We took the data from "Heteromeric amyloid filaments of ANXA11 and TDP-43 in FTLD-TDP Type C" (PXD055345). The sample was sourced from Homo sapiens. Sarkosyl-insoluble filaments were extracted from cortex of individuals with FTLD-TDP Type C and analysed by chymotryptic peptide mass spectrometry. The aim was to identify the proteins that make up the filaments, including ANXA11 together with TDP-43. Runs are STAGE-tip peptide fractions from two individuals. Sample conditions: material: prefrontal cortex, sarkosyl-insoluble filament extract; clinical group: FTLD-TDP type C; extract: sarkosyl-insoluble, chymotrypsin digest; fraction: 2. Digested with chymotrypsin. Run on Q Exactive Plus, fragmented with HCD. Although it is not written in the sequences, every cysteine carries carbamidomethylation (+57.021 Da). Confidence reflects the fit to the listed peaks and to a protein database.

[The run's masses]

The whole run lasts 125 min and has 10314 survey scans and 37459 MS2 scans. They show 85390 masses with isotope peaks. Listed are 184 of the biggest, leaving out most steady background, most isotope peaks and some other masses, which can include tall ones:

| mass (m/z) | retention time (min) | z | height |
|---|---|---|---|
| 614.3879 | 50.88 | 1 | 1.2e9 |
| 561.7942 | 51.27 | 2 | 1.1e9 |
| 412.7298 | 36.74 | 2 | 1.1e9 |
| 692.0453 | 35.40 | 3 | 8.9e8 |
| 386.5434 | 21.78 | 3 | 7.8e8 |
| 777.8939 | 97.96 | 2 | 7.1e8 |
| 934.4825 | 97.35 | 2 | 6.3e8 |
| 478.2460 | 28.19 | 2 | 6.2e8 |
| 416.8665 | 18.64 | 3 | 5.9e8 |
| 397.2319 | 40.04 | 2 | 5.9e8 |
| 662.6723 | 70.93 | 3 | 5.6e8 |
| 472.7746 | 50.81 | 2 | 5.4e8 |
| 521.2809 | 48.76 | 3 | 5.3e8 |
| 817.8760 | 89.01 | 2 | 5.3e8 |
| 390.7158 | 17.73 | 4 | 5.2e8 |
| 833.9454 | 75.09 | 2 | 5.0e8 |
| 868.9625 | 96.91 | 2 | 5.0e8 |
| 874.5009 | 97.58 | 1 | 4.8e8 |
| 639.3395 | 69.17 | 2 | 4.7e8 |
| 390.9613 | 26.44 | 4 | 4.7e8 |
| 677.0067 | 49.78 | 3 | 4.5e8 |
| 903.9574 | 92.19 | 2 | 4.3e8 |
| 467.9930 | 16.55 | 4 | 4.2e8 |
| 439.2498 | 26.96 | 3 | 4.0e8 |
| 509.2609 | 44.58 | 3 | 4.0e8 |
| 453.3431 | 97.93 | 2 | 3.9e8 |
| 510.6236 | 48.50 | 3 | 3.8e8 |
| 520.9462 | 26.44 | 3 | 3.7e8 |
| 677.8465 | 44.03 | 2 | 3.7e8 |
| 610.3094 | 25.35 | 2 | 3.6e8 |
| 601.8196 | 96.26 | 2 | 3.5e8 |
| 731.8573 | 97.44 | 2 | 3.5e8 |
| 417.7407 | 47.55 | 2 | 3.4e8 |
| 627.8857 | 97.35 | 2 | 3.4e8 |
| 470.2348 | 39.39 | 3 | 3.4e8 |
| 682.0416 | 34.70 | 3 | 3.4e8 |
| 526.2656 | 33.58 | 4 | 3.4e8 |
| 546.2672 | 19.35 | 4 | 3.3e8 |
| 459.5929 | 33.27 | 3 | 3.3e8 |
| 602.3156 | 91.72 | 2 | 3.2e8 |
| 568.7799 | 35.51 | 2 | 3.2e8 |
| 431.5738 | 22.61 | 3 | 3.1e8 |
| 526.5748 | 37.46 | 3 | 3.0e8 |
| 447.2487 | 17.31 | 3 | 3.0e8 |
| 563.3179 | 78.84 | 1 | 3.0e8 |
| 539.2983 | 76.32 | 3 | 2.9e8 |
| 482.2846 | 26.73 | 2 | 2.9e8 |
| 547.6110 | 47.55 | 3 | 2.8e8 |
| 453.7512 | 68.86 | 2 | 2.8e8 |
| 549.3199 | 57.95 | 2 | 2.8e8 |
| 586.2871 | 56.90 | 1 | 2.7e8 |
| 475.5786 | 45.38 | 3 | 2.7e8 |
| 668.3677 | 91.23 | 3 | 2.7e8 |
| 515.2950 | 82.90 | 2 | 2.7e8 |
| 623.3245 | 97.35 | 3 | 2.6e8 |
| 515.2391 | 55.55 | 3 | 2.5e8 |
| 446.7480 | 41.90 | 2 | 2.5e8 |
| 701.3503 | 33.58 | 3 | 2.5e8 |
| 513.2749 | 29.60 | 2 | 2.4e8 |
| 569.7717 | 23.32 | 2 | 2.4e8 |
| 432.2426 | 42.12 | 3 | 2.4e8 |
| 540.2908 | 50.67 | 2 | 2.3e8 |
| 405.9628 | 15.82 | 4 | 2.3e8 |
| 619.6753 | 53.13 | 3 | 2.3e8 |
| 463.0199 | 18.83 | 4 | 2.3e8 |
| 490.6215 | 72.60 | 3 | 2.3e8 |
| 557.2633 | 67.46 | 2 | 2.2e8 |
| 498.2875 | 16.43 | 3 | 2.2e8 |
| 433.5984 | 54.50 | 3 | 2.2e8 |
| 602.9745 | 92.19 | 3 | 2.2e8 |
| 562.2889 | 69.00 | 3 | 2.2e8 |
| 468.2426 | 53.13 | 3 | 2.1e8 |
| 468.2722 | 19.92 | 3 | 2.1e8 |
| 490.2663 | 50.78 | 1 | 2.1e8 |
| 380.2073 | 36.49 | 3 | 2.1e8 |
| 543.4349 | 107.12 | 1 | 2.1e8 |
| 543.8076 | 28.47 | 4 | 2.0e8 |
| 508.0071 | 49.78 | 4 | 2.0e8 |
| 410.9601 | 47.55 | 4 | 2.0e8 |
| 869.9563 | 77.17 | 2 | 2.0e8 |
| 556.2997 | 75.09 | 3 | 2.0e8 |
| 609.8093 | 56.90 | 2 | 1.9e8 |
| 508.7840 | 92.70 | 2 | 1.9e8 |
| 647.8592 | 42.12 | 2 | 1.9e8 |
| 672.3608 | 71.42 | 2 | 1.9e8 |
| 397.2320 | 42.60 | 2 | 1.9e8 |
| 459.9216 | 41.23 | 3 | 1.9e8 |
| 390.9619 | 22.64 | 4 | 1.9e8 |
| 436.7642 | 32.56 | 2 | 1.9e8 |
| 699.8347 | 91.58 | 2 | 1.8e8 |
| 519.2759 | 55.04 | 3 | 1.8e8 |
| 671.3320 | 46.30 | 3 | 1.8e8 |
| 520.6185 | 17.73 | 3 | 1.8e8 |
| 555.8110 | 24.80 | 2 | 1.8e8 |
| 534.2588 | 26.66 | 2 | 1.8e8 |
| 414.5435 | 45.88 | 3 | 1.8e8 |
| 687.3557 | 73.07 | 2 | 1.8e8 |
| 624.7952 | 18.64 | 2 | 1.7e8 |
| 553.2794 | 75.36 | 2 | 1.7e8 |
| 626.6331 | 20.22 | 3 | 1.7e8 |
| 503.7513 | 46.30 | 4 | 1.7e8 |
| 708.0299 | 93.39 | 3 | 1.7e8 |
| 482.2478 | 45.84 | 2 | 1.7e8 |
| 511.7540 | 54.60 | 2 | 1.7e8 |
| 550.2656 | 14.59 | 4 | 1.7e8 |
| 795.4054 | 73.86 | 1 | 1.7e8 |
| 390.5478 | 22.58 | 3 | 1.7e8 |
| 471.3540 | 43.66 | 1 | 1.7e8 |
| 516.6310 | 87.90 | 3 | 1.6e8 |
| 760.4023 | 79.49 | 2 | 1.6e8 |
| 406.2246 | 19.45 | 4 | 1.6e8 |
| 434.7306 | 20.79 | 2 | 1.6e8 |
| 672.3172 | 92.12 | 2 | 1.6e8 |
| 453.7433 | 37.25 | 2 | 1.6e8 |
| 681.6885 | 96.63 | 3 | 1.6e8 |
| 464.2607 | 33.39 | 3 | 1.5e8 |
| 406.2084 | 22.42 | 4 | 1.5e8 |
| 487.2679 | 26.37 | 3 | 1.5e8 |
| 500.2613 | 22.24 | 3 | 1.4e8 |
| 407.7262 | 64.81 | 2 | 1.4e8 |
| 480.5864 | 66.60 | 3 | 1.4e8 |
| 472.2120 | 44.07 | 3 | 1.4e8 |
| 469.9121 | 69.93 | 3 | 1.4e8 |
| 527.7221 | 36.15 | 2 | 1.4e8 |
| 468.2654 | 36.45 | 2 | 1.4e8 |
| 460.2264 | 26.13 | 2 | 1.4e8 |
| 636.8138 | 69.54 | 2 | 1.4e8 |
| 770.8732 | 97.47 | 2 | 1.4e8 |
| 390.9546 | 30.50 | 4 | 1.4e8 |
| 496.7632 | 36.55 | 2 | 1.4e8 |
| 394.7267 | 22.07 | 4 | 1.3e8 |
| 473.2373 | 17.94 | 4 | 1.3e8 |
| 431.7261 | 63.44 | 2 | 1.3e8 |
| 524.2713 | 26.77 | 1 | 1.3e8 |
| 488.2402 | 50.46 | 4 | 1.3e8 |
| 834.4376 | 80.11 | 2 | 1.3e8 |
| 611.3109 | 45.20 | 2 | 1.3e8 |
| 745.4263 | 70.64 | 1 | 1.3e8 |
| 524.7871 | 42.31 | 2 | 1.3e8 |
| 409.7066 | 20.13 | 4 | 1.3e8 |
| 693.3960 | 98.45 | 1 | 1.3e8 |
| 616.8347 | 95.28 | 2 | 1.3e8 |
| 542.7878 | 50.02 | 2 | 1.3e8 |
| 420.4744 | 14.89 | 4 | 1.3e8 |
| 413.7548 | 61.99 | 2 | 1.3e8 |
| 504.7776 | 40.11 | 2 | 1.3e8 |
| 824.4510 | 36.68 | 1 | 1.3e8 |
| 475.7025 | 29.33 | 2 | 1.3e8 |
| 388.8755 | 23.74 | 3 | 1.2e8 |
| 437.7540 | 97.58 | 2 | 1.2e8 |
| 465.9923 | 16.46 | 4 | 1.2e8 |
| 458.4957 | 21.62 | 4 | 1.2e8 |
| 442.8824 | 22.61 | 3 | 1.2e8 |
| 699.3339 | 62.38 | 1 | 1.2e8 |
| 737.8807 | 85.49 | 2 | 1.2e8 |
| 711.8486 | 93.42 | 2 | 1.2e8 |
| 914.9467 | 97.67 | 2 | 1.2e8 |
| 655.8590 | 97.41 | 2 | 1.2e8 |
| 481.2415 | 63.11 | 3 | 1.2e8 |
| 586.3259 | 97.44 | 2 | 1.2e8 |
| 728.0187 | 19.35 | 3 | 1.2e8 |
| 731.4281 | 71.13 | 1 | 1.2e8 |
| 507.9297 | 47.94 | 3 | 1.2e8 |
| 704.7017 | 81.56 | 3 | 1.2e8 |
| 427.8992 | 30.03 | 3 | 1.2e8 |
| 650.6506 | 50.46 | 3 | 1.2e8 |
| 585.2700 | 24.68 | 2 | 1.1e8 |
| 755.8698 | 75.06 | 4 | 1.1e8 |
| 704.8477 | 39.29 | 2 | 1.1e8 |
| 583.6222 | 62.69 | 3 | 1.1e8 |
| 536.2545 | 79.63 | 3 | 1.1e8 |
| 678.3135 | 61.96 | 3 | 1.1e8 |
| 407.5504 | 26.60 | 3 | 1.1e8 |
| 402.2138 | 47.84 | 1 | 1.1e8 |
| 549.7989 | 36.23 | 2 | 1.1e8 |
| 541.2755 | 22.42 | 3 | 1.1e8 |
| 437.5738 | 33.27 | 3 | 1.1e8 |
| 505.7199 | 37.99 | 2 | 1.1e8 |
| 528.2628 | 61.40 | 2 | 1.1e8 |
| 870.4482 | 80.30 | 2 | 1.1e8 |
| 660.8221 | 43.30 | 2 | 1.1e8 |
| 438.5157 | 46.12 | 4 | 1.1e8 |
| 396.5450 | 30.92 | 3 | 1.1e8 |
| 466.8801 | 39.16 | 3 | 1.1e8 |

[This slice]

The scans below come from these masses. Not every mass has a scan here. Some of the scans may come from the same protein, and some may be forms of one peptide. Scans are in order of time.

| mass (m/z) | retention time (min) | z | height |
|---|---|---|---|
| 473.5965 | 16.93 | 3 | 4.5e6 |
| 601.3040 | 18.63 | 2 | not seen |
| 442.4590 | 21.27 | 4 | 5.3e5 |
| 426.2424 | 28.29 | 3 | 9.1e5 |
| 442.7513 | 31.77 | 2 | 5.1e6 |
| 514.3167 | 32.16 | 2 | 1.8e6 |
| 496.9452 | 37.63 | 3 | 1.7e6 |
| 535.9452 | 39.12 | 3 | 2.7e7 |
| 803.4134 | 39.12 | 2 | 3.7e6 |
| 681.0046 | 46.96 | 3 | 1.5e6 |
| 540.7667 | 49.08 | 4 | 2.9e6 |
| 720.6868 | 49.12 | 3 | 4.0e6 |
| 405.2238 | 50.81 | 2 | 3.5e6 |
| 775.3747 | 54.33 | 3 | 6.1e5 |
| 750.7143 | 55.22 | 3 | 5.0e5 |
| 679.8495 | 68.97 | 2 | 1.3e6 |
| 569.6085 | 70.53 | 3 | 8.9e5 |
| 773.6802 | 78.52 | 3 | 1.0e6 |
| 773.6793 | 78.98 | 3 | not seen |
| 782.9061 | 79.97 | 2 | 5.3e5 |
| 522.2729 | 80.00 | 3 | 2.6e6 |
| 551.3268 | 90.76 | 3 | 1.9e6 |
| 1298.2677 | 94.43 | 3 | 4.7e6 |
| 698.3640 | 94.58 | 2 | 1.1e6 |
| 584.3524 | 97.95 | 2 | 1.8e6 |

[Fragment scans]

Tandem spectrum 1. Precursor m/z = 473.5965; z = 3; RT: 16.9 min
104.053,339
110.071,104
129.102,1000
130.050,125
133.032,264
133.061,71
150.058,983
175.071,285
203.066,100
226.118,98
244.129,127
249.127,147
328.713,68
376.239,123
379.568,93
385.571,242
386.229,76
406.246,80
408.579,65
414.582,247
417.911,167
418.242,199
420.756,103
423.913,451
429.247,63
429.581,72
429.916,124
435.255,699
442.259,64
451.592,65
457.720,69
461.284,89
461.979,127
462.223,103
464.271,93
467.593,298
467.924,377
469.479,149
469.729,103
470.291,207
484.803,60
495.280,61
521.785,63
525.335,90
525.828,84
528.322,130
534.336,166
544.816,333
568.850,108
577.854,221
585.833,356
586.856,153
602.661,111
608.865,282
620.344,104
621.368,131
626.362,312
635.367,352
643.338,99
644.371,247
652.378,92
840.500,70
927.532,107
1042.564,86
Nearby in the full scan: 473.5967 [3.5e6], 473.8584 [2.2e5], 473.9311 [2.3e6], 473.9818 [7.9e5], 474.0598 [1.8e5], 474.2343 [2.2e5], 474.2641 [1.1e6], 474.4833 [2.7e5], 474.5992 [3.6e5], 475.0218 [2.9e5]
Ion assignments:
  150.058 y_1
  249.127 y_2
  620.344 y_5
  495.280 y_8++
  544.816 y_9++
  608.865 y_10++
  406.246 y_10+++
  652.378 y_11++
  435.255 y_11+++
  203.066 b_2
  927.532 b_8
  464.271 b_8++
  1042.564 b_9
  521.785 b_9++
  585.833 b_10++
  635.367 b_11++
  626.362 b_11-H2O++
  175.071 a_2
  467.593 precursor-H2O+++
  467.924 precursor-NH3+++
  104.053 Imm-M
What it could be:
- DSKVRNVKDKVM (near certain, 99%)
From: Signal transducer and activator of transcription 1-alpha/beta (STAT1, P42224)

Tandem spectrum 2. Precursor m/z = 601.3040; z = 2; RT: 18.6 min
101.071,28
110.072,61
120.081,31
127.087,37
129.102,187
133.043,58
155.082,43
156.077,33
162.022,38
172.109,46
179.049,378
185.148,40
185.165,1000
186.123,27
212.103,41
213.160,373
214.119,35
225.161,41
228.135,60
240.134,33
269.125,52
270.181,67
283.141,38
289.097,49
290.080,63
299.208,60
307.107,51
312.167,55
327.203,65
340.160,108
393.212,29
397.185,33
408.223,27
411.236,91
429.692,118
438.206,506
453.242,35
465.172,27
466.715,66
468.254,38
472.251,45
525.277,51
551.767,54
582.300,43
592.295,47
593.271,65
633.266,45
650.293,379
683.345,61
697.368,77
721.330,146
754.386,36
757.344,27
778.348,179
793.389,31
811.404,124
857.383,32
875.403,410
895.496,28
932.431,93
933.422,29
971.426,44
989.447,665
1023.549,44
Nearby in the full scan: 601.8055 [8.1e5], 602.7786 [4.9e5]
Ion assignments: no ion series assigned
What it could be: no reliable match

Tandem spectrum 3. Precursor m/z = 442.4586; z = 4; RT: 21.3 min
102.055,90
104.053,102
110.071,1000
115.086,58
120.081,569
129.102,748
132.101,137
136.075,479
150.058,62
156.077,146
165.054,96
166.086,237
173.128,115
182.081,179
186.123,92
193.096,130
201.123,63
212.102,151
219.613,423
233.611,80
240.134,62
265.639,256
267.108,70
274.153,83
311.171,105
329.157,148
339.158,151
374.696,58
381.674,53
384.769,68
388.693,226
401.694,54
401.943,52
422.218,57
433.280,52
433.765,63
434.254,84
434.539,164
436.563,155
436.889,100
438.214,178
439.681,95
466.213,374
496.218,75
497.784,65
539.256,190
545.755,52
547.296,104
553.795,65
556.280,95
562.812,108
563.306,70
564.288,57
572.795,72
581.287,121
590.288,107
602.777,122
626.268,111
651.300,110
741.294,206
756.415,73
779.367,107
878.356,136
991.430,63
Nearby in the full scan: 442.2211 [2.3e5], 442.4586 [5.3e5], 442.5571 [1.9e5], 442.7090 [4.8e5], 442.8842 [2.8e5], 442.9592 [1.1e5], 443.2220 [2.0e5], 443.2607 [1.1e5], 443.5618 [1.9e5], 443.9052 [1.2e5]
Ion assignments:
  182.081 y_1
  626.268 y_4
  741.294 y_5
  878.356 y_6
  439.681 y_6++
  991.430 y_7
  496.218 y_7++
  545.755 y_8++
  602.777 y_9++
  329.157 b_3
  466.213 b_4
  233.611 b_4++
  156.077 b_4+++
  339.158 b_6++
  388.693 b_7++
  651.300 b_11++
  212.102 int. PN
  311.171 int. PNV
  110.071 Imm-H
  136.075 Imm-Y
What it could be:
- RDGHPNVLHDCQRY (near certain, 99%)
From: Huntingtin-interacting protein 1-related protein (HIP1R, O75146)

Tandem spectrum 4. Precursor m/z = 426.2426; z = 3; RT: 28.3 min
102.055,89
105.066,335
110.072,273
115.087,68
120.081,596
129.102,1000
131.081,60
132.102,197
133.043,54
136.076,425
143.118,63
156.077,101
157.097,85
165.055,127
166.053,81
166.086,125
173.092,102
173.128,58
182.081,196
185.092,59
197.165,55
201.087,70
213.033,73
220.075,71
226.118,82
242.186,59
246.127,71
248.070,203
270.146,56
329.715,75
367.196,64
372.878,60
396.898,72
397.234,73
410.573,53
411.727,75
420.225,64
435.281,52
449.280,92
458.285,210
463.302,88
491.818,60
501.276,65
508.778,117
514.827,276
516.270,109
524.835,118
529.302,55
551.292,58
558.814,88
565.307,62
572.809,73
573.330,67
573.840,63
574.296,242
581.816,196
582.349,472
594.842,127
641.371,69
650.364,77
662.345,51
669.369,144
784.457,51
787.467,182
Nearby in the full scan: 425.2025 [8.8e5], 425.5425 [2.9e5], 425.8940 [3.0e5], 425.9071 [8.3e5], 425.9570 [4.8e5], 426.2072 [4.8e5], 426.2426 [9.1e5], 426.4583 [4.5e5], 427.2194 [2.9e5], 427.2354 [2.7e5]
Ion assignments:
  132.102 y_1
  329.715 y_5++
  787.467 y_6
  458.285 y_7++
  514.827 y_8++
  594.842 y_9++
  396.898 y_9+++
  248.070 b_2
  516.270 b_8++
  572.809 b_9++
  449.280 y_7-H2O++
  220.075 a_2
  102.055 Imm-E
  133.043 Imm-C(cam)
  397.234 y_9+++ isotope
What it could be:
- SCLKEERKIL picked at isotope +1 (near certain, 99%)
From: Signal transducer and activator of transcription 1-alpha/beta (STAT1, P42224)

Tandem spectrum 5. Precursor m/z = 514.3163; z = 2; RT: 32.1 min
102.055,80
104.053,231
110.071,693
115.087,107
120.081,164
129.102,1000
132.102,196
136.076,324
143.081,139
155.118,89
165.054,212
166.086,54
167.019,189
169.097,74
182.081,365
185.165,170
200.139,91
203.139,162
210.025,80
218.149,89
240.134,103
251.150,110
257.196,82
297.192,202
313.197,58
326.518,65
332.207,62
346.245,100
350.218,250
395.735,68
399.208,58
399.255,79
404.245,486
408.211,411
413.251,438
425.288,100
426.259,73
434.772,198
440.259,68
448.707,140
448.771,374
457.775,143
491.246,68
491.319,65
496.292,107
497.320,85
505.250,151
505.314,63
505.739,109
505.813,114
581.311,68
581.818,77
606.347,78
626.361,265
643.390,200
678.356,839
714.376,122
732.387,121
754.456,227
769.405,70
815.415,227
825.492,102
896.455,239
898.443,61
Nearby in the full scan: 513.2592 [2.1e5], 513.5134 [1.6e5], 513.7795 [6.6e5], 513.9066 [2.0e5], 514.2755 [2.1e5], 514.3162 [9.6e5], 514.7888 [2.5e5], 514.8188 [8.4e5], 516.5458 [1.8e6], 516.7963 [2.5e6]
Ion assignments:
  132.102 y_1
  203.139 y_2
  497.320 b_4
  626.361 b_5
  754.456 b_6
  825.492 b_7
  413.251 b_7++
  448.771 b_8++
  404.245 b_7-H2O++
  440.259 b_8-NH3++
  505.314 precursor-H2O++
  102.055 Imm-E
What it could be:
- QRVLEKAAL (near certain, 99%)
From: Saccharopine dehydrogenase-like oxidoreductase (SCCPDH, Q8NBX0)

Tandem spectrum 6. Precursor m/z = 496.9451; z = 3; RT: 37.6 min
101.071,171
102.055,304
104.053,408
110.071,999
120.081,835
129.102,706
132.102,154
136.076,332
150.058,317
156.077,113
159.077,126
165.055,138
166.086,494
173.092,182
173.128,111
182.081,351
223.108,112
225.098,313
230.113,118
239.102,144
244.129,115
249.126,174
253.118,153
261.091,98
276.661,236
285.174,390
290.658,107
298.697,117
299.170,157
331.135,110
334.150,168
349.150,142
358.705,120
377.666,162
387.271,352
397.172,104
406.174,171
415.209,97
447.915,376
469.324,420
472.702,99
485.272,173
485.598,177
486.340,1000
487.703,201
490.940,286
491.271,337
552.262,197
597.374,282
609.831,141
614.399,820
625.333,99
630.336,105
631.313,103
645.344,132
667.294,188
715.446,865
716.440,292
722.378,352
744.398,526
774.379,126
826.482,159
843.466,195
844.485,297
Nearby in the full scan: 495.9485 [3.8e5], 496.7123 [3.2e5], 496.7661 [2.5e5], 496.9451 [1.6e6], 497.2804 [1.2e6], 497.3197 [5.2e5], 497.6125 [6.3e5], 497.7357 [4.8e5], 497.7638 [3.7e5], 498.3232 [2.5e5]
Ion assignments:
  132.102 y_1
  387.271 y_3
  486.340 y_4
  614.399 y_5
  715.446 y_6
  844.485 y_7
  129.102 b_2++
  645.344 b_5
  774.379 b_6
  597.374 y_5-NH3
  826.482 y_7-H2O
  490.940 precursor-H2O+++
  491.271 precursor-NH3+++
  101.071 Imm-Q
  102.055 Imm-E
  104.053 Imm-M
What it could be:
- KKQEMETQVRVL (near certain, 99%)
From: Huntingtin-interacting protein 1-related protein (HIP1R, O75146)

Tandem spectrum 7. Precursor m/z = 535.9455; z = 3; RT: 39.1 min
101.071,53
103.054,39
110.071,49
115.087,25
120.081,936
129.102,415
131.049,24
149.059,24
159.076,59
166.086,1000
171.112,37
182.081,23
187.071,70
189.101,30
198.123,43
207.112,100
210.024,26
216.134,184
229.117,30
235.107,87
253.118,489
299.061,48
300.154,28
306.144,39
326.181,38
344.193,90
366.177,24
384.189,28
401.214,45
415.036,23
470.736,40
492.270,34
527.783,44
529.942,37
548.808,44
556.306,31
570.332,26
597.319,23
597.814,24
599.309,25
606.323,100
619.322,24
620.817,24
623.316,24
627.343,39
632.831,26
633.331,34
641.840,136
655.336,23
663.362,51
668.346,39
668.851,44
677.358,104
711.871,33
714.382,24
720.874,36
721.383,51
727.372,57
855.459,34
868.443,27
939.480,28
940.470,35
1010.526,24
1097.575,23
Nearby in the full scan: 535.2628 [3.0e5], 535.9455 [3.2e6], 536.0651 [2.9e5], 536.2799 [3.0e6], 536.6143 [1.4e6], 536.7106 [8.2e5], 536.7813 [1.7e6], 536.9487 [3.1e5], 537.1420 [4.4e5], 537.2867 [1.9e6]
Ion assignments:
  166.086 y_1
  253.118 y_2
  216.134 b_2
  344.193 b_3
  401.214 b_4
  599.309 b_6
  727.372 b_7
  855.459 b_8
  492.270 b_9++
  548.808 b_10++
  606.323 b_11++
  641.840 b_12++
  677.358 b_13++
  720.874 b_14++
  235.107 y_2-H2O
  306.144 y_3-H2O
  198.123 b_2-H2O
  326.181 b_3-H2O
  384.189 b_4-NH3
  597.319 b_11-H2O++
  597.814 b_11-NH3++
  632.831 b_12-H2O++
  633.331 b_12-NH3++
  668.346 b_13-H2O++
  668.851 b_13-NH3++
  711.871 b_14-H2O++
  529.942 precursor-H2O+++
  159.076 int. AS
  187.071 int. DA
  229.117 int. ID
  300.154 int. IDA
  101.071 Imm-Q
  120.081 Imm-F
What it could be:
- SKQGPTQKQIDAASF (near certain, 99%)
From: Saccharopine dehydrogenase-like oxidoreductase (SCCPDH, Q8NBX0)

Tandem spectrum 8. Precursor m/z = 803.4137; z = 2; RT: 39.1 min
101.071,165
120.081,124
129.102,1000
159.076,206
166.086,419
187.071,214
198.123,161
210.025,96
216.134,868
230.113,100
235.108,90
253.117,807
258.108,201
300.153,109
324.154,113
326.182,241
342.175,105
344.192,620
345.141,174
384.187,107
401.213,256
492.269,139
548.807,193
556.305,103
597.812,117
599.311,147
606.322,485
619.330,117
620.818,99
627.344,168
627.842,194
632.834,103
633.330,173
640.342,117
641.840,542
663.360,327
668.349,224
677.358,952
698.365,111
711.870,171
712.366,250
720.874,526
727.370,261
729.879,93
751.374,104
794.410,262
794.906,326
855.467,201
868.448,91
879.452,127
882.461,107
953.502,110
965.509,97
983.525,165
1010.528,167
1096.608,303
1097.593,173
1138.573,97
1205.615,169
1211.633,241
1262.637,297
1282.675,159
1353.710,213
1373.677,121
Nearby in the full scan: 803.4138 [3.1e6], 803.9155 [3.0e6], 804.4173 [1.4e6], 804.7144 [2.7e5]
The same neutral mass as scan 7, in a different charge state and at about the same time. The peaks in common include scan 7's b_9++, b_10++, b_11++, b_12++, b_13++, b_14++, y_1 and y_2.
Ion assignments:
  166.086 y_1
  253.117 y_2
  324.154 y_3
  879.452 y_8
  1205.615 y_11
  1262.637 y_12
  216.134 b_2
  344.192 b_3
  401.213 b_4
  599.311 b_6
  727.370 b_7
  855.467 b_8
  983.525 b_9
  492.269 b_9++
  1096.608 b_10
  548.807 b_10++
  1211.633 b_11
  606.322 b_11++
  1282.675 b_12
  641.840 b_12++
  1353.710 b_13
  677.358 b_13++
  720.874 b_14++
  235.108 y_2-H2O
  1373.677 y_13-NH3
  198.123 b_2-H2O
  326.182 b_3-H2O
  384.187 b_4-NH3
  965.509 b_9-H2O
  597.812 b_11-NH3++
  632.834 b_12-H2O++
  633.330 b_12-NH3++
  668.349 b_13-H2O++
  711.870 b_14-H2O++
  712.366 b_14-NH3++
  794.410 precursor-H2O++
  794.906 precursor-NH3++
  159.076 int. AS
  187.071 int. DA
  230.113 int. TQ
  258.108 int. DAA
  300.153 int. IDA
  345.141 int. DAAS
  101.071 Imm-Q
  120.081 Imm-F
What it could be:
- SKQGPTQKQIDAASF (near certain, 99%)
From: Saccharopine dehydrogenase-like oxidoreductase (SCCPDH, Q8NBX0)

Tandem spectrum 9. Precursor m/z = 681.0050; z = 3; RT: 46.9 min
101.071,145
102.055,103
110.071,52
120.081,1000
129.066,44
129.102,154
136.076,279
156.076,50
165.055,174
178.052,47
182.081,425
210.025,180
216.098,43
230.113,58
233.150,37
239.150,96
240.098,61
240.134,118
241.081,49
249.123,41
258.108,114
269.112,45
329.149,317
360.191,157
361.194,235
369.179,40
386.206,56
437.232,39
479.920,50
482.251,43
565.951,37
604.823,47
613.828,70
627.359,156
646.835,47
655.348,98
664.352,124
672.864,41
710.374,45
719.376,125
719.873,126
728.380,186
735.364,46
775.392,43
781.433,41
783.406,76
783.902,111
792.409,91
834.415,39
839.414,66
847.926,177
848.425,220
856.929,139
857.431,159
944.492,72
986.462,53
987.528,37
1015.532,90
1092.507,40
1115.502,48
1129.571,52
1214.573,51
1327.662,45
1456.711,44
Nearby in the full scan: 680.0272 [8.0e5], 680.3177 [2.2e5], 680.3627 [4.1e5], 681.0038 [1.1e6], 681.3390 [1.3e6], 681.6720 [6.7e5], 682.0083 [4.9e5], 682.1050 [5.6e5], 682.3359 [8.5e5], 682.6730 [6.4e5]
Ion assignments:
  182.081 y_1
  329.149 y_2
  386.206 b_3
  613.828 b_12++
  664.352 b_13++
  728.380 b_14++
  792.409 b_15++
  856.929 b_16++
  239.150 b_2-H2O
  240.134 b_2-NH3
  120.081 b_2-H2O++
  369.179 b_3-NH3
  710.374 b_6-NH3
  604.823 b_12-H2O++
  655.348 b_13-H2O++
  719.376 b_14-H2O++
  719.873 b_14-NH3++
  783.406 b_15-H2O++
  783.902 b_15-NH3++
  847.926 b_16-H2O++
  848.425 b_16-NH3++
  101.071 a_1
  129.066 int. GA
  230.113 int. TQ
  240.098 int. QE-H2O
  258.108 int. QE
  102.055 Imm-E
  136.076 Imm-Y
  857.431 b_16++ isotope
What it could be:
- QKEIVESGRGAATQQEFY (very likely, 90%)
From: Huntingtin-interacting protein 1-related protein (HIP1R, O75146)

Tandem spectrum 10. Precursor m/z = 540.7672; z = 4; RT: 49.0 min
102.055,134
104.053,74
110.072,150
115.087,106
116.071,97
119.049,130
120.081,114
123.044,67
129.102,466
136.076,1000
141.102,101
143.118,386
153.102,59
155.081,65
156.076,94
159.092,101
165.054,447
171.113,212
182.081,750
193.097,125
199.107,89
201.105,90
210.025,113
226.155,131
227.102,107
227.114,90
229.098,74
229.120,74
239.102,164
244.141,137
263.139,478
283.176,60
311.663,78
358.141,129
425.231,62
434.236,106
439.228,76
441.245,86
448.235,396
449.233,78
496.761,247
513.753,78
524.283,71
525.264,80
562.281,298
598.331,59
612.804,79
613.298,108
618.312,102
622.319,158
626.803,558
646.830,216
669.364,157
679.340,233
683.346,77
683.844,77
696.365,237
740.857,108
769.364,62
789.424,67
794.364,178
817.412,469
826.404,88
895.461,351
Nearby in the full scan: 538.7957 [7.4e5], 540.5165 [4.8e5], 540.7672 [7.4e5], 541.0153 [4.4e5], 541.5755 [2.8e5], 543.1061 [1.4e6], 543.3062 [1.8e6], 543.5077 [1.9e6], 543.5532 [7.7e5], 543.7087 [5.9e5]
Ion assignments:
  182.081 y_1
  239.102 y_2
  525.264 y_5
  263.139 y_5++
  622.319 y_6
  311.663 y_6++
  679.340 y_7
  794.364 y_8
  244.141 b_2
  598.331 b_5
  669.364 b_6
  895.461 b_8
  448.235 b_8++
  496.761 b_9++
  562.281 b_10++
  626.803 b_11++
  683.346 b_12++
  740.857 b_13++
  769.364 b_14++
  227.114 b_2-NH3
  439.228 b_8-H2O++
  155.081 int. GP
  199.107 int. PE-CO
  201.105 int. PM-CO
  226.155 int. PK
  227.102 int. PE
  229.098 int. PM
  229.120 int. LD
  283.176 int. GPK
  358.141 int. EPM
  441.245 int. PKGTG
  102.055 Imm-E
  104.053 Imm-M
  136.076 Imm-Y
  683.844 b_12++ isotope
What it could be:
- SRPKEAPEPMELDGPKGTGY picked at isotope +1 (near certain, 99%)
From: Signal transducer and activator of transcription 1-alpha/beta (STAT1, P42224)

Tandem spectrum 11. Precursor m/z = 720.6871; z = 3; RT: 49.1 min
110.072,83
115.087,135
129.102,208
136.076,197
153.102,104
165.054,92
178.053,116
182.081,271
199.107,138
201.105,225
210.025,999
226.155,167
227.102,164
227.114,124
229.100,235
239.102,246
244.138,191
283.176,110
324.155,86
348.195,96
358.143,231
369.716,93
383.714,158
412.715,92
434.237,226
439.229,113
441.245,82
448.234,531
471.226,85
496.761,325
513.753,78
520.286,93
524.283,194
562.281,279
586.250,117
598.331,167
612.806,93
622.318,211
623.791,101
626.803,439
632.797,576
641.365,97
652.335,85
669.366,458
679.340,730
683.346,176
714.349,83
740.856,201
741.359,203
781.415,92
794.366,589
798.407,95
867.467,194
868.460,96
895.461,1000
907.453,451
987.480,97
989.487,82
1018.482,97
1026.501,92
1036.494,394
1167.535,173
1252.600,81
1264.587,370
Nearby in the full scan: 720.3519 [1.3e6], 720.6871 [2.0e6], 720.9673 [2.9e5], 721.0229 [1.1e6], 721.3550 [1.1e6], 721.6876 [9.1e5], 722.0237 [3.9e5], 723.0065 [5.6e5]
Ion assignments:
  182.081 y_1
  239.102 y_2
  622.318 y_6
  679.340 y_7
  794.366 y_8
  907.453 y_9
  1036.494 y_10
  1167.535 y_11
  1264.587 y_12
  632.797 y_12++
  244.138 b_2
  598.331 b_5
  669.366 b_6
  383.714 b_7++
  895.461 b_8
  448.234 b_8++
  496.761 b_9++
  562.281 b_10++
  1252.600 b_11
  626.803 b_11++
  683.346 b_12++
  740.856 b_13++
  989.487 b_19++
  1018.482 y_10-H2O
  623.791 y_12-H2O++
  227.114 b_2-NH3
  652.335 b_6-NH3
  439.229 b_8-H2O++
  867.467 a_8
  714.349 precursor-H2O+++
  199.107 int. PE-CO
  201.105 int. PM-CO
  226.155 int. PK
  227.102 int. PE
  229.100 int. PM
  283.176 int. GPK
  324.155 int. PEP
  358.143 int. EPM
  441.245 int. PKGTG
  471.226 int. PMEL
  586.250 int. PMELD
  136.076 Imm-Y
  741.359 b_13++ isotope
What it could be:
- SRPKEAPEPMELDGPKGTGY picked at isotope +1 (near certain, 99%)
From: Signal transducer and activator of transcription 1-alpha/beta (STAT1, P42224)

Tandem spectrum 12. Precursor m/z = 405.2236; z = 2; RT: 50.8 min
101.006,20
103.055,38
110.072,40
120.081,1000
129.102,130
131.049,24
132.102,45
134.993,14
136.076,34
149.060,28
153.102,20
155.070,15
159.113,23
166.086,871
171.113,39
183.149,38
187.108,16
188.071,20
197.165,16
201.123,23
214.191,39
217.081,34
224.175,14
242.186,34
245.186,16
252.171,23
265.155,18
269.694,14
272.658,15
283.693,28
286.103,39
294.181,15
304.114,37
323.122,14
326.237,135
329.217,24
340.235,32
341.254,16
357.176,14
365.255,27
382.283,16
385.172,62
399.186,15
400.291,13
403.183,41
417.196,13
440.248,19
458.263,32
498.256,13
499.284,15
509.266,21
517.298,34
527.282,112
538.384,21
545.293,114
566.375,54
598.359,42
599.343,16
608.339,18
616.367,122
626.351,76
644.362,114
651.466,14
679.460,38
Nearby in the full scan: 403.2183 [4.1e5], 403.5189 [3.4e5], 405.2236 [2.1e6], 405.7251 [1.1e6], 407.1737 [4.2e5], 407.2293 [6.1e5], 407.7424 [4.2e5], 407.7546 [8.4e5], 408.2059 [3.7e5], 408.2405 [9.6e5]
Ion assignments:
  166.086 y_1
  265.155 y_2
  242.186 b_2
  329.217 b_3
  458.263 b_4
  545.293 b_5
  644.362 b_6
  224.175 b_2-H2O
  440.248 b_4-H2O
  527.282 b_5-H2O
  626.351 b_6-H2O
  214.191 a_2
  517.298 a_5
  616.367 a_6
  159.113 int. SV-CO
  187.108 int. SV
  201.123 int. LS
  217.081 int. SE
  286.103 int. SES-H2O
  304.114 int. SES
  403.183 int. SESV
  417.196 int. LSES
  120.081 Imm-F
What it could be:
- KLSESVF (very likely, 90%)
- KLESSVF (long shot, 5%)
Different peptides fit this precursor.
From: Huntingtin-interacting protein 1-related protein (HIP1R, O75146)

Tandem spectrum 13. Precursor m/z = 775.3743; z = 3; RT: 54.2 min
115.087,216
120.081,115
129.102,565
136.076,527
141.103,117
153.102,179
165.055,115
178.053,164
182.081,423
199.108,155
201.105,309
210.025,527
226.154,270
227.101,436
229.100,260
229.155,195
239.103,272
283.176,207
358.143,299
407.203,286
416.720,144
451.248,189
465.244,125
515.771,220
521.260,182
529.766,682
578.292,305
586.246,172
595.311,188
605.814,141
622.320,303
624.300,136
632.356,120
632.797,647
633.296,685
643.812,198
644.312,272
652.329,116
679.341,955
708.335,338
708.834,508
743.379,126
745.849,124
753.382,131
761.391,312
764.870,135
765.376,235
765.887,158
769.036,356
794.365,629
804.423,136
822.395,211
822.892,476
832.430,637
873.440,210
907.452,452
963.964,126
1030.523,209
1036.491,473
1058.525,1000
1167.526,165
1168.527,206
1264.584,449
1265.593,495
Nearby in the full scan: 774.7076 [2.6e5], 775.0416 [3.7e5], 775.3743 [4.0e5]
Ion assignments:
  182.081 y_1
  239.103 y_2
  622.320 y_6
  679.341 y_7
  794.365 y_8
  907.452 y_9
  1036.491 y_10
  1167.526 y_11
  1264.584 y_12
  632.797 y_12++
  745.849 y_14++
  407.203 b_3
  632.356 b_5
  761.391 b_6
  832.430 b_7
  416.720 b_7++
  465.244 b_8++
  1058.525 b_9
  529.766 b_9++
  578.292 b_10++
  643.812 b_11++
  708.335 b_12++
  764.870 b_13++
  822.395 b_14++
  743.379 b_6-H2O
  1030.523 a_9
  769.036 precursor-NH3+++
  199.108 int. PE-CO
  201.105 int. PM-CO
  226.154 int. PK
  227.101 int. PE
  229.100 int. PM
  283.176 int. GPK
  358.143 int. EPM
  652.329 int. PKEAPE
  136.076 Imm-Y
  633.296 y_12++ isotope
  644.312 b_11++ isotope
  708.834 b_12++ isotope
  765.376 b_13++ isotope
  822.892 b_14++ isotope
  1168.527 y_11 isotope
  1265.593 y_12 isotope
What it could be:
- YSRPKEAPEPMELDGPKGTGY picked at isotope +2 (near certain, 99%)
From: Signal transducer and activator of transcription 1-alpha/beta (STAT1, P42224)

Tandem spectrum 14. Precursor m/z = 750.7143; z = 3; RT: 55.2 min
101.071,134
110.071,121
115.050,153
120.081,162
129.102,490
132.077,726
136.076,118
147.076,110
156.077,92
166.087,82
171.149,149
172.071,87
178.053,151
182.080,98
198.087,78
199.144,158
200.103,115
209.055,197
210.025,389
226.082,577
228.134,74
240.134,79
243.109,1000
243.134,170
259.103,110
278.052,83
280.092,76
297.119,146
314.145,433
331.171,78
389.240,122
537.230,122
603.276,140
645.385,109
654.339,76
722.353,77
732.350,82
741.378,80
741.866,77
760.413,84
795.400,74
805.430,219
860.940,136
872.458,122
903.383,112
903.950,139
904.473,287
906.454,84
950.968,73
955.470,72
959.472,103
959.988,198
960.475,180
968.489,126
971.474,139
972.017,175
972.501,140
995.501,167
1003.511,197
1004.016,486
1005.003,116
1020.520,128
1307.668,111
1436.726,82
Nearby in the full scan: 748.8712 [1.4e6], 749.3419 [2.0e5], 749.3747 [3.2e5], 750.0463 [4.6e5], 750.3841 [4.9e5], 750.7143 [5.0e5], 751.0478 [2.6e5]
Ion assignments:
  389.240 y_3
  645.385 y_5
  760.413 y_6
  1020.520 y_8
  1307.668 y_11
  654.339 y_11++
  903.950 y_16++
  1003.511 y_18++
  243.109 b_2
  314.145 b_3
  243.134 y_2-H2O
  959.472 y_17-NH3++
  226.082 b_2-NH3
  297.119 b_3-NH3
  259.103 int. SGN
  101.071 Imm-Q
  1004.016 y_18++ isotope
What it could be:
- NQAQSGNIQSTVM(ox)LDKQKEL picked at isotope +2 (very likely, 90%)
From: Signal transducer and activator of transcription 1-alpha/beta (STAT1, P42224)

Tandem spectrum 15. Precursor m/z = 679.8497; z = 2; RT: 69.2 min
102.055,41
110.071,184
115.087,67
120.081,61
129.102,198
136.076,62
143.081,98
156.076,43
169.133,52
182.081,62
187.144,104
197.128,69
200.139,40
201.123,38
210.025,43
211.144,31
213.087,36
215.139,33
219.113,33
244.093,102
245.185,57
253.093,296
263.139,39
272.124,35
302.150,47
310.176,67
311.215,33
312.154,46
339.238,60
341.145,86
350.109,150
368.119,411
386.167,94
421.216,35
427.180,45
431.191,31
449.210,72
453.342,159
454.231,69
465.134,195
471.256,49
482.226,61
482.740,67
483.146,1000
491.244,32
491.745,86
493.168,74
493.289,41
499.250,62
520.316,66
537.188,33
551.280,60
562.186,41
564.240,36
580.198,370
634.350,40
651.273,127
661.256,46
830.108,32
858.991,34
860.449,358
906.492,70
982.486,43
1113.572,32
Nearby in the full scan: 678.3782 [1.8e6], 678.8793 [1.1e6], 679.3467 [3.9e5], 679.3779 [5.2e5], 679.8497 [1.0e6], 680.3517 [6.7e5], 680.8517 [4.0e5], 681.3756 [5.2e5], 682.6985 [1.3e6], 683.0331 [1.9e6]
Ion assignments:
  182.081 y_1
  310.176 y_2
  520.316 y_4
  634.350 y_5
  860.449 y_7
  143.081 b_2
  272.124 b_3
  386.167 b_4
  499.250 b_5
  482.226 b_5-NH3
  115.087 a_2
  471.256 a_5
  102.055 Imm-E
  136.076 Imm-Y
What it could be:
- AAENIPENPLKY (near certain, 99%)
From: Signal transducer and activator of transcription 1-alpha/beta (STAT1, P42224)

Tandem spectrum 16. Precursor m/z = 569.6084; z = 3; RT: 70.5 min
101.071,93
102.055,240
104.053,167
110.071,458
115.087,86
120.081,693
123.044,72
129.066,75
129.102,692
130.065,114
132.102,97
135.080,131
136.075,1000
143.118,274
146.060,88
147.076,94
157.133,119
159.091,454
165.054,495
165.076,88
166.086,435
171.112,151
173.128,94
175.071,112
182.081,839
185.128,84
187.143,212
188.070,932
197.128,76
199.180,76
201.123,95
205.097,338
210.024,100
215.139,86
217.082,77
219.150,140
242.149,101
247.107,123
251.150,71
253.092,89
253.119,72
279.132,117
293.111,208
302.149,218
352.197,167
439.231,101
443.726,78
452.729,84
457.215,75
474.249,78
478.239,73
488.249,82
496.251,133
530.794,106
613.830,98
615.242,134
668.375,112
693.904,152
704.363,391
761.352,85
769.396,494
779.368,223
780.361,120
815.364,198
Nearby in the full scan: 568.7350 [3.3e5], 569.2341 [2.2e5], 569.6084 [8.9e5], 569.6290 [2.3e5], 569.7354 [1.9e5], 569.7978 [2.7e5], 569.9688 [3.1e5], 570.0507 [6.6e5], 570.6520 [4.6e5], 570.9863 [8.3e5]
Ion assignments:
  205.097 y_1
  815.364 y_7
  215.139 b_2
  352.197 b_3
  439.231 b_4
  496.251 b_5
  779.368 b_8
  197.128 b_2-H2O
  478.239 b_5-H2O
  761.352 b_8-H2O
  187.143 a_2
  102.055 Imm-E
  110.071 Imm-H
  159.091 Imm-W
What it could be:
- TIHSGPEGLSIHDGTW (near certain, 99%)
From: Saccharopine dehydrogenase-like oxidoreductase (SCCPDH, Q8NBX0)

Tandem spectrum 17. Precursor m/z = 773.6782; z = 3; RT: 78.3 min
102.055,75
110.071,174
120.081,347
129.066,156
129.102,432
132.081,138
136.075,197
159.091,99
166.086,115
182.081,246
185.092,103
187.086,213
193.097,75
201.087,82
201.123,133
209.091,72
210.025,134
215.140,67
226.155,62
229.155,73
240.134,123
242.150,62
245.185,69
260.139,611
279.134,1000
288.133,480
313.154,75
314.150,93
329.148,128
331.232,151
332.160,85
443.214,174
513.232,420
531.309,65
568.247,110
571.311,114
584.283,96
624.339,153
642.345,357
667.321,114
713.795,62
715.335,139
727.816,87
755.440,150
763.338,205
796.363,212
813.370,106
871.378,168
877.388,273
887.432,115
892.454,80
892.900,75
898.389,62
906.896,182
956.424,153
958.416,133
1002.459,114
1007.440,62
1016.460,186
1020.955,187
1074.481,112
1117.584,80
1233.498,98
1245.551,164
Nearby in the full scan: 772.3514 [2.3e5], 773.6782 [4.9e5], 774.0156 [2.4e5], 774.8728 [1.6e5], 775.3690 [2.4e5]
Ion assignments:
  182.081 y_1
  279.134 y_2
  715.335 y_6
  1074.481 y_9
  1016.460 y_18++
  288.133 b_2
  887.432 b_7
  1002.459 b_8
  1245.551 b_11
  871.378 b_15++
  906.896 b_16++
  956.424 b_17++
  1020.955 b_18++
  958.416 y_17-NH3++
  1007.440 y_18-H2O++
  898.389 b_16-NH3++
  260.139 a_2
  568.247 int. PDFHA
  667.321 int. PDFHAV
  102.055 Imm-E
  110.071 Imm-H
  120.081 Imm-F
  136.075 Imm-Y
  159.091 Imm-W
What it could be:
- TWVERSQN(deam)GGEPDFHAVEPY (near certain, 98%)
From: Signal transducer and activator of transcription 1-alpha/beta (STAT1, P42224)

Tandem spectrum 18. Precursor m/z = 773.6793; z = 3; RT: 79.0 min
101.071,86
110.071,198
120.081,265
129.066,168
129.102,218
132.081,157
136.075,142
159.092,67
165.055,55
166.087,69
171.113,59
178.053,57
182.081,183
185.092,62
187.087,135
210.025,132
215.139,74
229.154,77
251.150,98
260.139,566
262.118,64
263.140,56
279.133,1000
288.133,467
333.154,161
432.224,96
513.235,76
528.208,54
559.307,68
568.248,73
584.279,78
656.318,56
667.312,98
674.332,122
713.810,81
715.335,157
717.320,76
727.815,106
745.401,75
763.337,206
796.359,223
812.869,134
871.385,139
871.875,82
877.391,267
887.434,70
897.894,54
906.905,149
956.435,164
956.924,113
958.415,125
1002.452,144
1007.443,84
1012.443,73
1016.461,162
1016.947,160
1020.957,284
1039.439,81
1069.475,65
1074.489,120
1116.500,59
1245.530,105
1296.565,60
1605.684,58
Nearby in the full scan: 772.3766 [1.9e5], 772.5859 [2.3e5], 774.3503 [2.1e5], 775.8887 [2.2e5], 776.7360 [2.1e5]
Same precursor as scan 17. Shared peaks include scan 17's b_16++, b_17++, b_18++, y_1, y_2, y_6, y_9 and y_18++.
Ion assignments:
  182.081 y_1
  279.133 y_2
  715.335 y_6
  1074.489 y_9
  1016.461 y_18++
  288.133 b_2
  887.434 b_7
  1002.452 b_8
  1116.500 b_10
  1245.530 b_11
  871.385 b_15++
  906.905 b_16++
  956.435 b_17++
  1020.957 b_18++
  1069.475 b_19++
  958.415 y_17-NH3++
  1007.443 y_18-H2O++
  897.894 b_16-H2O++
  1012.443 b_18-NH3++
  260.139 a_2
  171.113 int. AV
  568.248 int. PDFHA
  101.071 Imm-Q
  110.071 Imm-H
  120.081 Imm-F
  136.075 Imm-Y
  159.092 Imm-W
What it could be:
- TWVERSQN(deam)GGEPDFHAVEPY (near certain, 98%)
From: Signal transducer and activator of transcription 1-alpha/beta (STAT1, P42224)

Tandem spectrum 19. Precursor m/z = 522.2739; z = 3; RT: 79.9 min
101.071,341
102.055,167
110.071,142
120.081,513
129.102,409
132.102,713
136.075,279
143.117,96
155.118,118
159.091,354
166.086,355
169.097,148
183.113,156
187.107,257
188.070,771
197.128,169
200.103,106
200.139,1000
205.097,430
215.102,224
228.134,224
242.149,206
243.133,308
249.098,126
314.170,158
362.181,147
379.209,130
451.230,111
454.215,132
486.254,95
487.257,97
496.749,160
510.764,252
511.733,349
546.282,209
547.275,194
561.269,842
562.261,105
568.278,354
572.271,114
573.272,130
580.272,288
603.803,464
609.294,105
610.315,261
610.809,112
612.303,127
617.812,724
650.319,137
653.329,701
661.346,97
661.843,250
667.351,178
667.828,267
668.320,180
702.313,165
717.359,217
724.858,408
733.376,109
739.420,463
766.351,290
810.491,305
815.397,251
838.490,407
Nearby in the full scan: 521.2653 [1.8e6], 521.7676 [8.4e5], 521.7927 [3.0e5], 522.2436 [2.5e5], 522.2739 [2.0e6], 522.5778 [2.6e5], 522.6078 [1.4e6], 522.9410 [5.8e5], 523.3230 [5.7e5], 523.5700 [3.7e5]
Ion assignments:
  132.102 y_1
  733.376 y_12++
  215.102 b_2
  496.749 b_8++
  561.269 b_9++
  617.812 b_10++
  653.329 b_11++
  717.359 b_12++
  242.149 y_2-H2O
  243.133 y_2-NH3
  314.170 y_3-NH3
  667.351 y_11-NH3++
  724.858 y_12-NH3++
  609.294 b_10-NH3++
  187.107 a_2
  101.071 Imm-Q
  102.055 Imm-E
  110.071 Imm-H
What it could be:
- VDNEQLRHELAQL (near certain, 99%)
From: Huntingtin-interacting protein 1-related protein (HIP1R, O75146)
Probable co-eluting peptide: QHLYQEWEREF, 3+, precursor 522.24. Ions: y_1 166.086, b_3 379.209, y_3 451.230, y_4 580.272, y_5 766.351

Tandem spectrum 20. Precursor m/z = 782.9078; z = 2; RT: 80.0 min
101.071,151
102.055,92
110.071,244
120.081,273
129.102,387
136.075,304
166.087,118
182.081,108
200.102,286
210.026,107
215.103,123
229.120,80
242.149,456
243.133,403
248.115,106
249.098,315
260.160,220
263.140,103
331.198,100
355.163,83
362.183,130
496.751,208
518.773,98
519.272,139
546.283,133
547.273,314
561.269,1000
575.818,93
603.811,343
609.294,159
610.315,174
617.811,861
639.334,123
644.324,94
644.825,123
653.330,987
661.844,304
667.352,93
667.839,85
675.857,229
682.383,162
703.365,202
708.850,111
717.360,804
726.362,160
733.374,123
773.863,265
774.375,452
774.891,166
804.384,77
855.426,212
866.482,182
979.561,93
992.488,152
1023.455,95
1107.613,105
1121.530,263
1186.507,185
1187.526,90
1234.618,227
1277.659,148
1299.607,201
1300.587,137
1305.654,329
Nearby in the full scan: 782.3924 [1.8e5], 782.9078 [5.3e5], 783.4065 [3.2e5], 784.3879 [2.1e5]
The same neutral mass as scan 19, at another charge and at about the same time. Shared peaks include that scan's b_2, b_8++, b_9++, b_10++, b_11++, b_12++ and y_12++.
Ion assignments:
  260.160 y_2
  331.198 y_3
  866.482 y_7
  979.561 y_8
  1107.613 y_9
  675.857 y_11++
  733.374 y_12++
  215.103 b_2
  855.426 b_7
  992.488 b_8
  496.751 b_8++
  1121.530 b_9
  561.269 b_9++
  1234.618 b_10
  617.811 b_10++
  1305.654 b_11
  653.330 b_11++
  717.360 b_12++
  242.149 y_2-H2O
  243.133 y_2-NH3
  667.352 y_11-NH3++
  609.294 b_10-NH3++
  644.324 b_11-H2O++
  708.850 b_12-NH3++
  1277.659 a_11
  200.102 int. AQ
  101.071 Imm-Q
  102.055 Imm-E
  110.071 Imm-H
  644.825 b_11-H2O++ isotope
What it could be:
- VDNEQLRHELAQL (near certain, 99%)
From: Huntingtin-interacting protein 1-related protein (HIP1R, O75146)

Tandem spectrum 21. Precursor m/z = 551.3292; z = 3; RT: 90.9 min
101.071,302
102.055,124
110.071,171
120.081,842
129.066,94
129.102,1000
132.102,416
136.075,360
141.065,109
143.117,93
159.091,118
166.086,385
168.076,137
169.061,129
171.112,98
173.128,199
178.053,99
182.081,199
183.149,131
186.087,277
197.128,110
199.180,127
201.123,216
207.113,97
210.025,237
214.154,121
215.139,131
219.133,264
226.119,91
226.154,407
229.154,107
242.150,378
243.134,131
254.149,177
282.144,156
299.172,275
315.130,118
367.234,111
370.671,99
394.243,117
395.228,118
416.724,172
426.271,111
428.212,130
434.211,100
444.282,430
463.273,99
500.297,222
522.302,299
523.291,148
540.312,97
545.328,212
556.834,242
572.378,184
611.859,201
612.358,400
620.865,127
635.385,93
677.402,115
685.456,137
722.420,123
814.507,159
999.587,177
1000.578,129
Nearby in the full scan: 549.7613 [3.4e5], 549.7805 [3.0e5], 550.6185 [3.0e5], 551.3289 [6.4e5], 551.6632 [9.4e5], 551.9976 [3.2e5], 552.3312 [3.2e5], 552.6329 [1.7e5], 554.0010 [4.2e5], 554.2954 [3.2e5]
Ion assignments:
  132.102 y_1
  219.133 y_2
  444.282 y_4
  572.378 y_5
  685.456 y_6
  814.507 y_7
  999.587 y_9
  500.297 y_9++
  556.834 y_10++
  620.865 y_11++
  677.402 y_12++
  186.087 b_2
  299.172 b_3
  540.312 b_5
  201.123 y_2-H2O
  426.271 y_4-H2O
  463.273 y_8-NH3++
  611.859 y_11-H2O++
  612.358 y_11-NH3++
  168.076 b_2-H2O
  169.061 b_2-NH3
  282.144 b_3-NH3
  394.243 b_4-H2O
  395.228 b_4-NH3
  522.302 b_5-H2O
  523.291 b_5-NH3
  635.385 b_6-H2O
  101.071 a_1
  545.328 precursor-H2O+++
  143.117 int. GI-CO
  171.112 int. GI
  214.154 int. LQ-CO
  215.139 int. EL-CO
  226.154 int. KP
  242.150 int. LQ
  243.134 int. EL
  315.130 int. GQE
  428.212 int. LGQE
  102.055 Imm-E
What it could be:
- QGILQLGQELKPKSL (near certain, 99%)
From: Huntingtin-interacting protein 1-related protein (HIP1R, O75146)

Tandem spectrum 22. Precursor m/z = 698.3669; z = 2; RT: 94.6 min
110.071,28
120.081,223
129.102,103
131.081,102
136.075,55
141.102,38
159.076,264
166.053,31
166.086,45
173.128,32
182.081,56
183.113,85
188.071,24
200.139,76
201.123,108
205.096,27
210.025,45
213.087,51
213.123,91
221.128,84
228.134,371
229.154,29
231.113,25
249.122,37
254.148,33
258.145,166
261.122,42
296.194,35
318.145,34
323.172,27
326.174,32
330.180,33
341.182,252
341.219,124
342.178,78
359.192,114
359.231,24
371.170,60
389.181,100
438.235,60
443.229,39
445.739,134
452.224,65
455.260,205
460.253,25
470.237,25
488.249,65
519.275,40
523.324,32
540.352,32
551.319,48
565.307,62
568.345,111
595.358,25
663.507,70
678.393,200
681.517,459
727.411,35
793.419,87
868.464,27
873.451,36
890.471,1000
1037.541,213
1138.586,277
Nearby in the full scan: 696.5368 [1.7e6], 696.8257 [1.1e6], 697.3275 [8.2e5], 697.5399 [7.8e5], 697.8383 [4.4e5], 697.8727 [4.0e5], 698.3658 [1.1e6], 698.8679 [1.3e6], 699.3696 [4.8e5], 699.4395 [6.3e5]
Ion assignments:
  182.081 y_1
  452.224 y_3
  565.307 y_4
  678.393 y_5
  793.419 y_6
  890.471 y_7
  445.739 y_7++
  1037.541 y_8
  519.275 y_8++
  1138.586 y_9
  159.076 b_2
  258.145 b_3
  359.192 b_4
  873.451 y_7-NH3
  341.182 b_4-H2O
  488.249 b_5-H2O
  131.081 a_2
  173.128 int. VT-CO
  183.113 int. VT-H2O
  201.123 int. VT
  213.087 int. PD
  221.128 int. TF-CO
  231.113 int. TF-H2O
  249.122 int. TF
  595.358 int. PDIIR
  120.081 Imm-F
  136.075 Imm-Y
What it could be:
- SAVTFPDIIRNY (near certain, 99%)
From: Signal transducer and activator of transcription 1-alpha/beta (STAT1, P42224)

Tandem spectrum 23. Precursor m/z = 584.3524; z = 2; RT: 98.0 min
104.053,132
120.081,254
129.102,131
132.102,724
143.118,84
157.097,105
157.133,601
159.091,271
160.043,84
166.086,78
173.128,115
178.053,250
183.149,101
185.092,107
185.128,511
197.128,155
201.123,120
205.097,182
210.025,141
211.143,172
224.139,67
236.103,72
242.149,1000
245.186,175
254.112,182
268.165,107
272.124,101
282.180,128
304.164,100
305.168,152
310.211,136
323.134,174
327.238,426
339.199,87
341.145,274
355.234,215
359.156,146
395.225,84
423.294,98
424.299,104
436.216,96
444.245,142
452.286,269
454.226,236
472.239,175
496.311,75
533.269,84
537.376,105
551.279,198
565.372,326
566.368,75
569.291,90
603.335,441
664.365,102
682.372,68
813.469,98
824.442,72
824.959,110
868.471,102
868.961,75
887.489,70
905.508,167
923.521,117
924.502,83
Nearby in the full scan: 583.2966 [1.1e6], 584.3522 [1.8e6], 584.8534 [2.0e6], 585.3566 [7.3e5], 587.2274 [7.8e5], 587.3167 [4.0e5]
Ion assignments:
  132.102 y_1
  245.186 y_2
  603.335 y_6
  813.469 y_8
  185.128 b_2
  242.149 b_3
  355.234 b_4
  452.286 b_5
  565.372 b_6
  923.521 b_10
  224.139 b_3-H2O
  905.508 b_10-H2O
  157.133 a_2
  327.238 a_4
  537.376 a_6
  157.097 int. PS-CO
  173.128 int. SI-CO
  183.149 int. LP-CO
  185.092 int. PS
  201.123 int. SI
  211.143 int. LP
  254.112 int. PSS-H2O
  268.165 int. GLP
  272.124 int. PSS
  359.156 int. PSSS
  472.239 int. PSSSI
  569.291 int. PLPSSS
What it could be:
- AIGLPLPSSSIL (near certain, 99%)
From: Huntingtin-interacting protein 1-related protein (HIP1R, O75146)

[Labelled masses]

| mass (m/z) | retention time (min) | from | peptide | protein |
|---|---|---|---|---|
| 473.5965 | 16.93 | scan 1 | DSKVRNVKDKVM | STAT1 |
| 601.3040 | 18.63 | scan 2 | unassigned | - |
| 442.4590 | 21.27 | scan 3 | RDGHPNVLHDCQRY | HIP1R |
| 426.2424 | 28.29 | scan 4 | SCLKEERKIL picked at isotope +1 | STAT1 |
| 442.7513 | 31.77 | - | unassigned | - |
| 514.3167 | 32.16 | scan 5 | QRVLEKAAL | SCCPDH |
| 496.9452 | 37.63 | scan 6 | KKQEMETQVRVL | HIP1R |
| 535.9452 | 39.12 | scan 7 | SKQGPTQKQIDAASF | SCCPDH |
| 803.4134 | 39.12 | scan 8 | SKQGPTQKQIDAASF | SCCPDH |
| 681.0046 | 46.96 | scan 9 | QKEIVESGRGAATQQEFY | HIP1R |
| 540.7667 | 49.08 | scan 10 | SRPKEAPEPMELDGPKGTGY picked at isotope +1 | STAT1 |
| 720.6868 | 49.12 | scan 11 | SRPKEAPEPMELDGPKGTGY picked at isotope +1 | STAT1 |
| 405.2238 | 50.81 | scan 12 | KLSESVF | HIP1R |
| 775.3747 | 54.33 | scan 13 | YSRPKEAPEPMELDGPKGTGY picked at isotope +2 | STAT1 |
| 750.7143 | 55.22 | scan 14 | NQAQSGNIQSTVM(ox)LDKQKEL picked at isotope +2 | STAT1 |
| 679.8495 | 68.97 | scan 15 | AAENIPENPLKY | STAT1 |
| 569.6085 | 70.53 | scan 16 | TIHSGPEGLSIHDGTW | SCCPDH |
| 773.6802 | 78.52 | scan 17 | TWVERSQN(deam)GGEPDFHAVEPY | STAT1 |
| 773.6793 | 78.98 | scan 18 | TWVERSQN(deam)GGEPDFHAVEPY | STAT1 |
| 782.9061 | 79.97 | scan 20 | VDNEQLRHELAQL | HIP1R |
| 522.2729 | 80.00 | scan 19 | VDNEQLRHELAQL | HIP1R |
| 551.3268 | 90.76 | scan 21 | QGILQLGQELKPKSL | HIP1R |
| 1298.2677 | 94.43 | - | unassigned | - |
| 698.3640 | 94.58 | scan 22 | SAVTFPDIIRNY | STAT1 |
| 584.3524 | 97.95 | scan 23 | AIGLPLPSSSIL | HIP1R |

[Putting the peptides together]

- Scans 1, 4, 10, 11, 13, 14, 15, 17, 18 and 22: 8 peptides of Signal transducer and activator of transcription 1-alpha/beta (STAT1, P42224). These scans cover residues 107-116, 123-154, 615-634, 640-651, 655-666 and 681-701 of its 750 residues.
- Scans 3, 6, 9, 12, 19, 20, 21 and 23: 7 peptides of Huntingtin-interacting protein 1-related protein (HIP1R, O75146). These scans cover residues 71-82, 95-108, 188-194, 407-419, 758-772, 845-862 and 977-988 of its 1068 residues.
- Scans 5, 7, 8 and 16: 3 peptides of Saccharopine dehydrogenase-like oxidoreductase (SCCPDH, Q8NBX0). These scans cover residues 53-61, 182-197 and 322-336 of its 429 residues.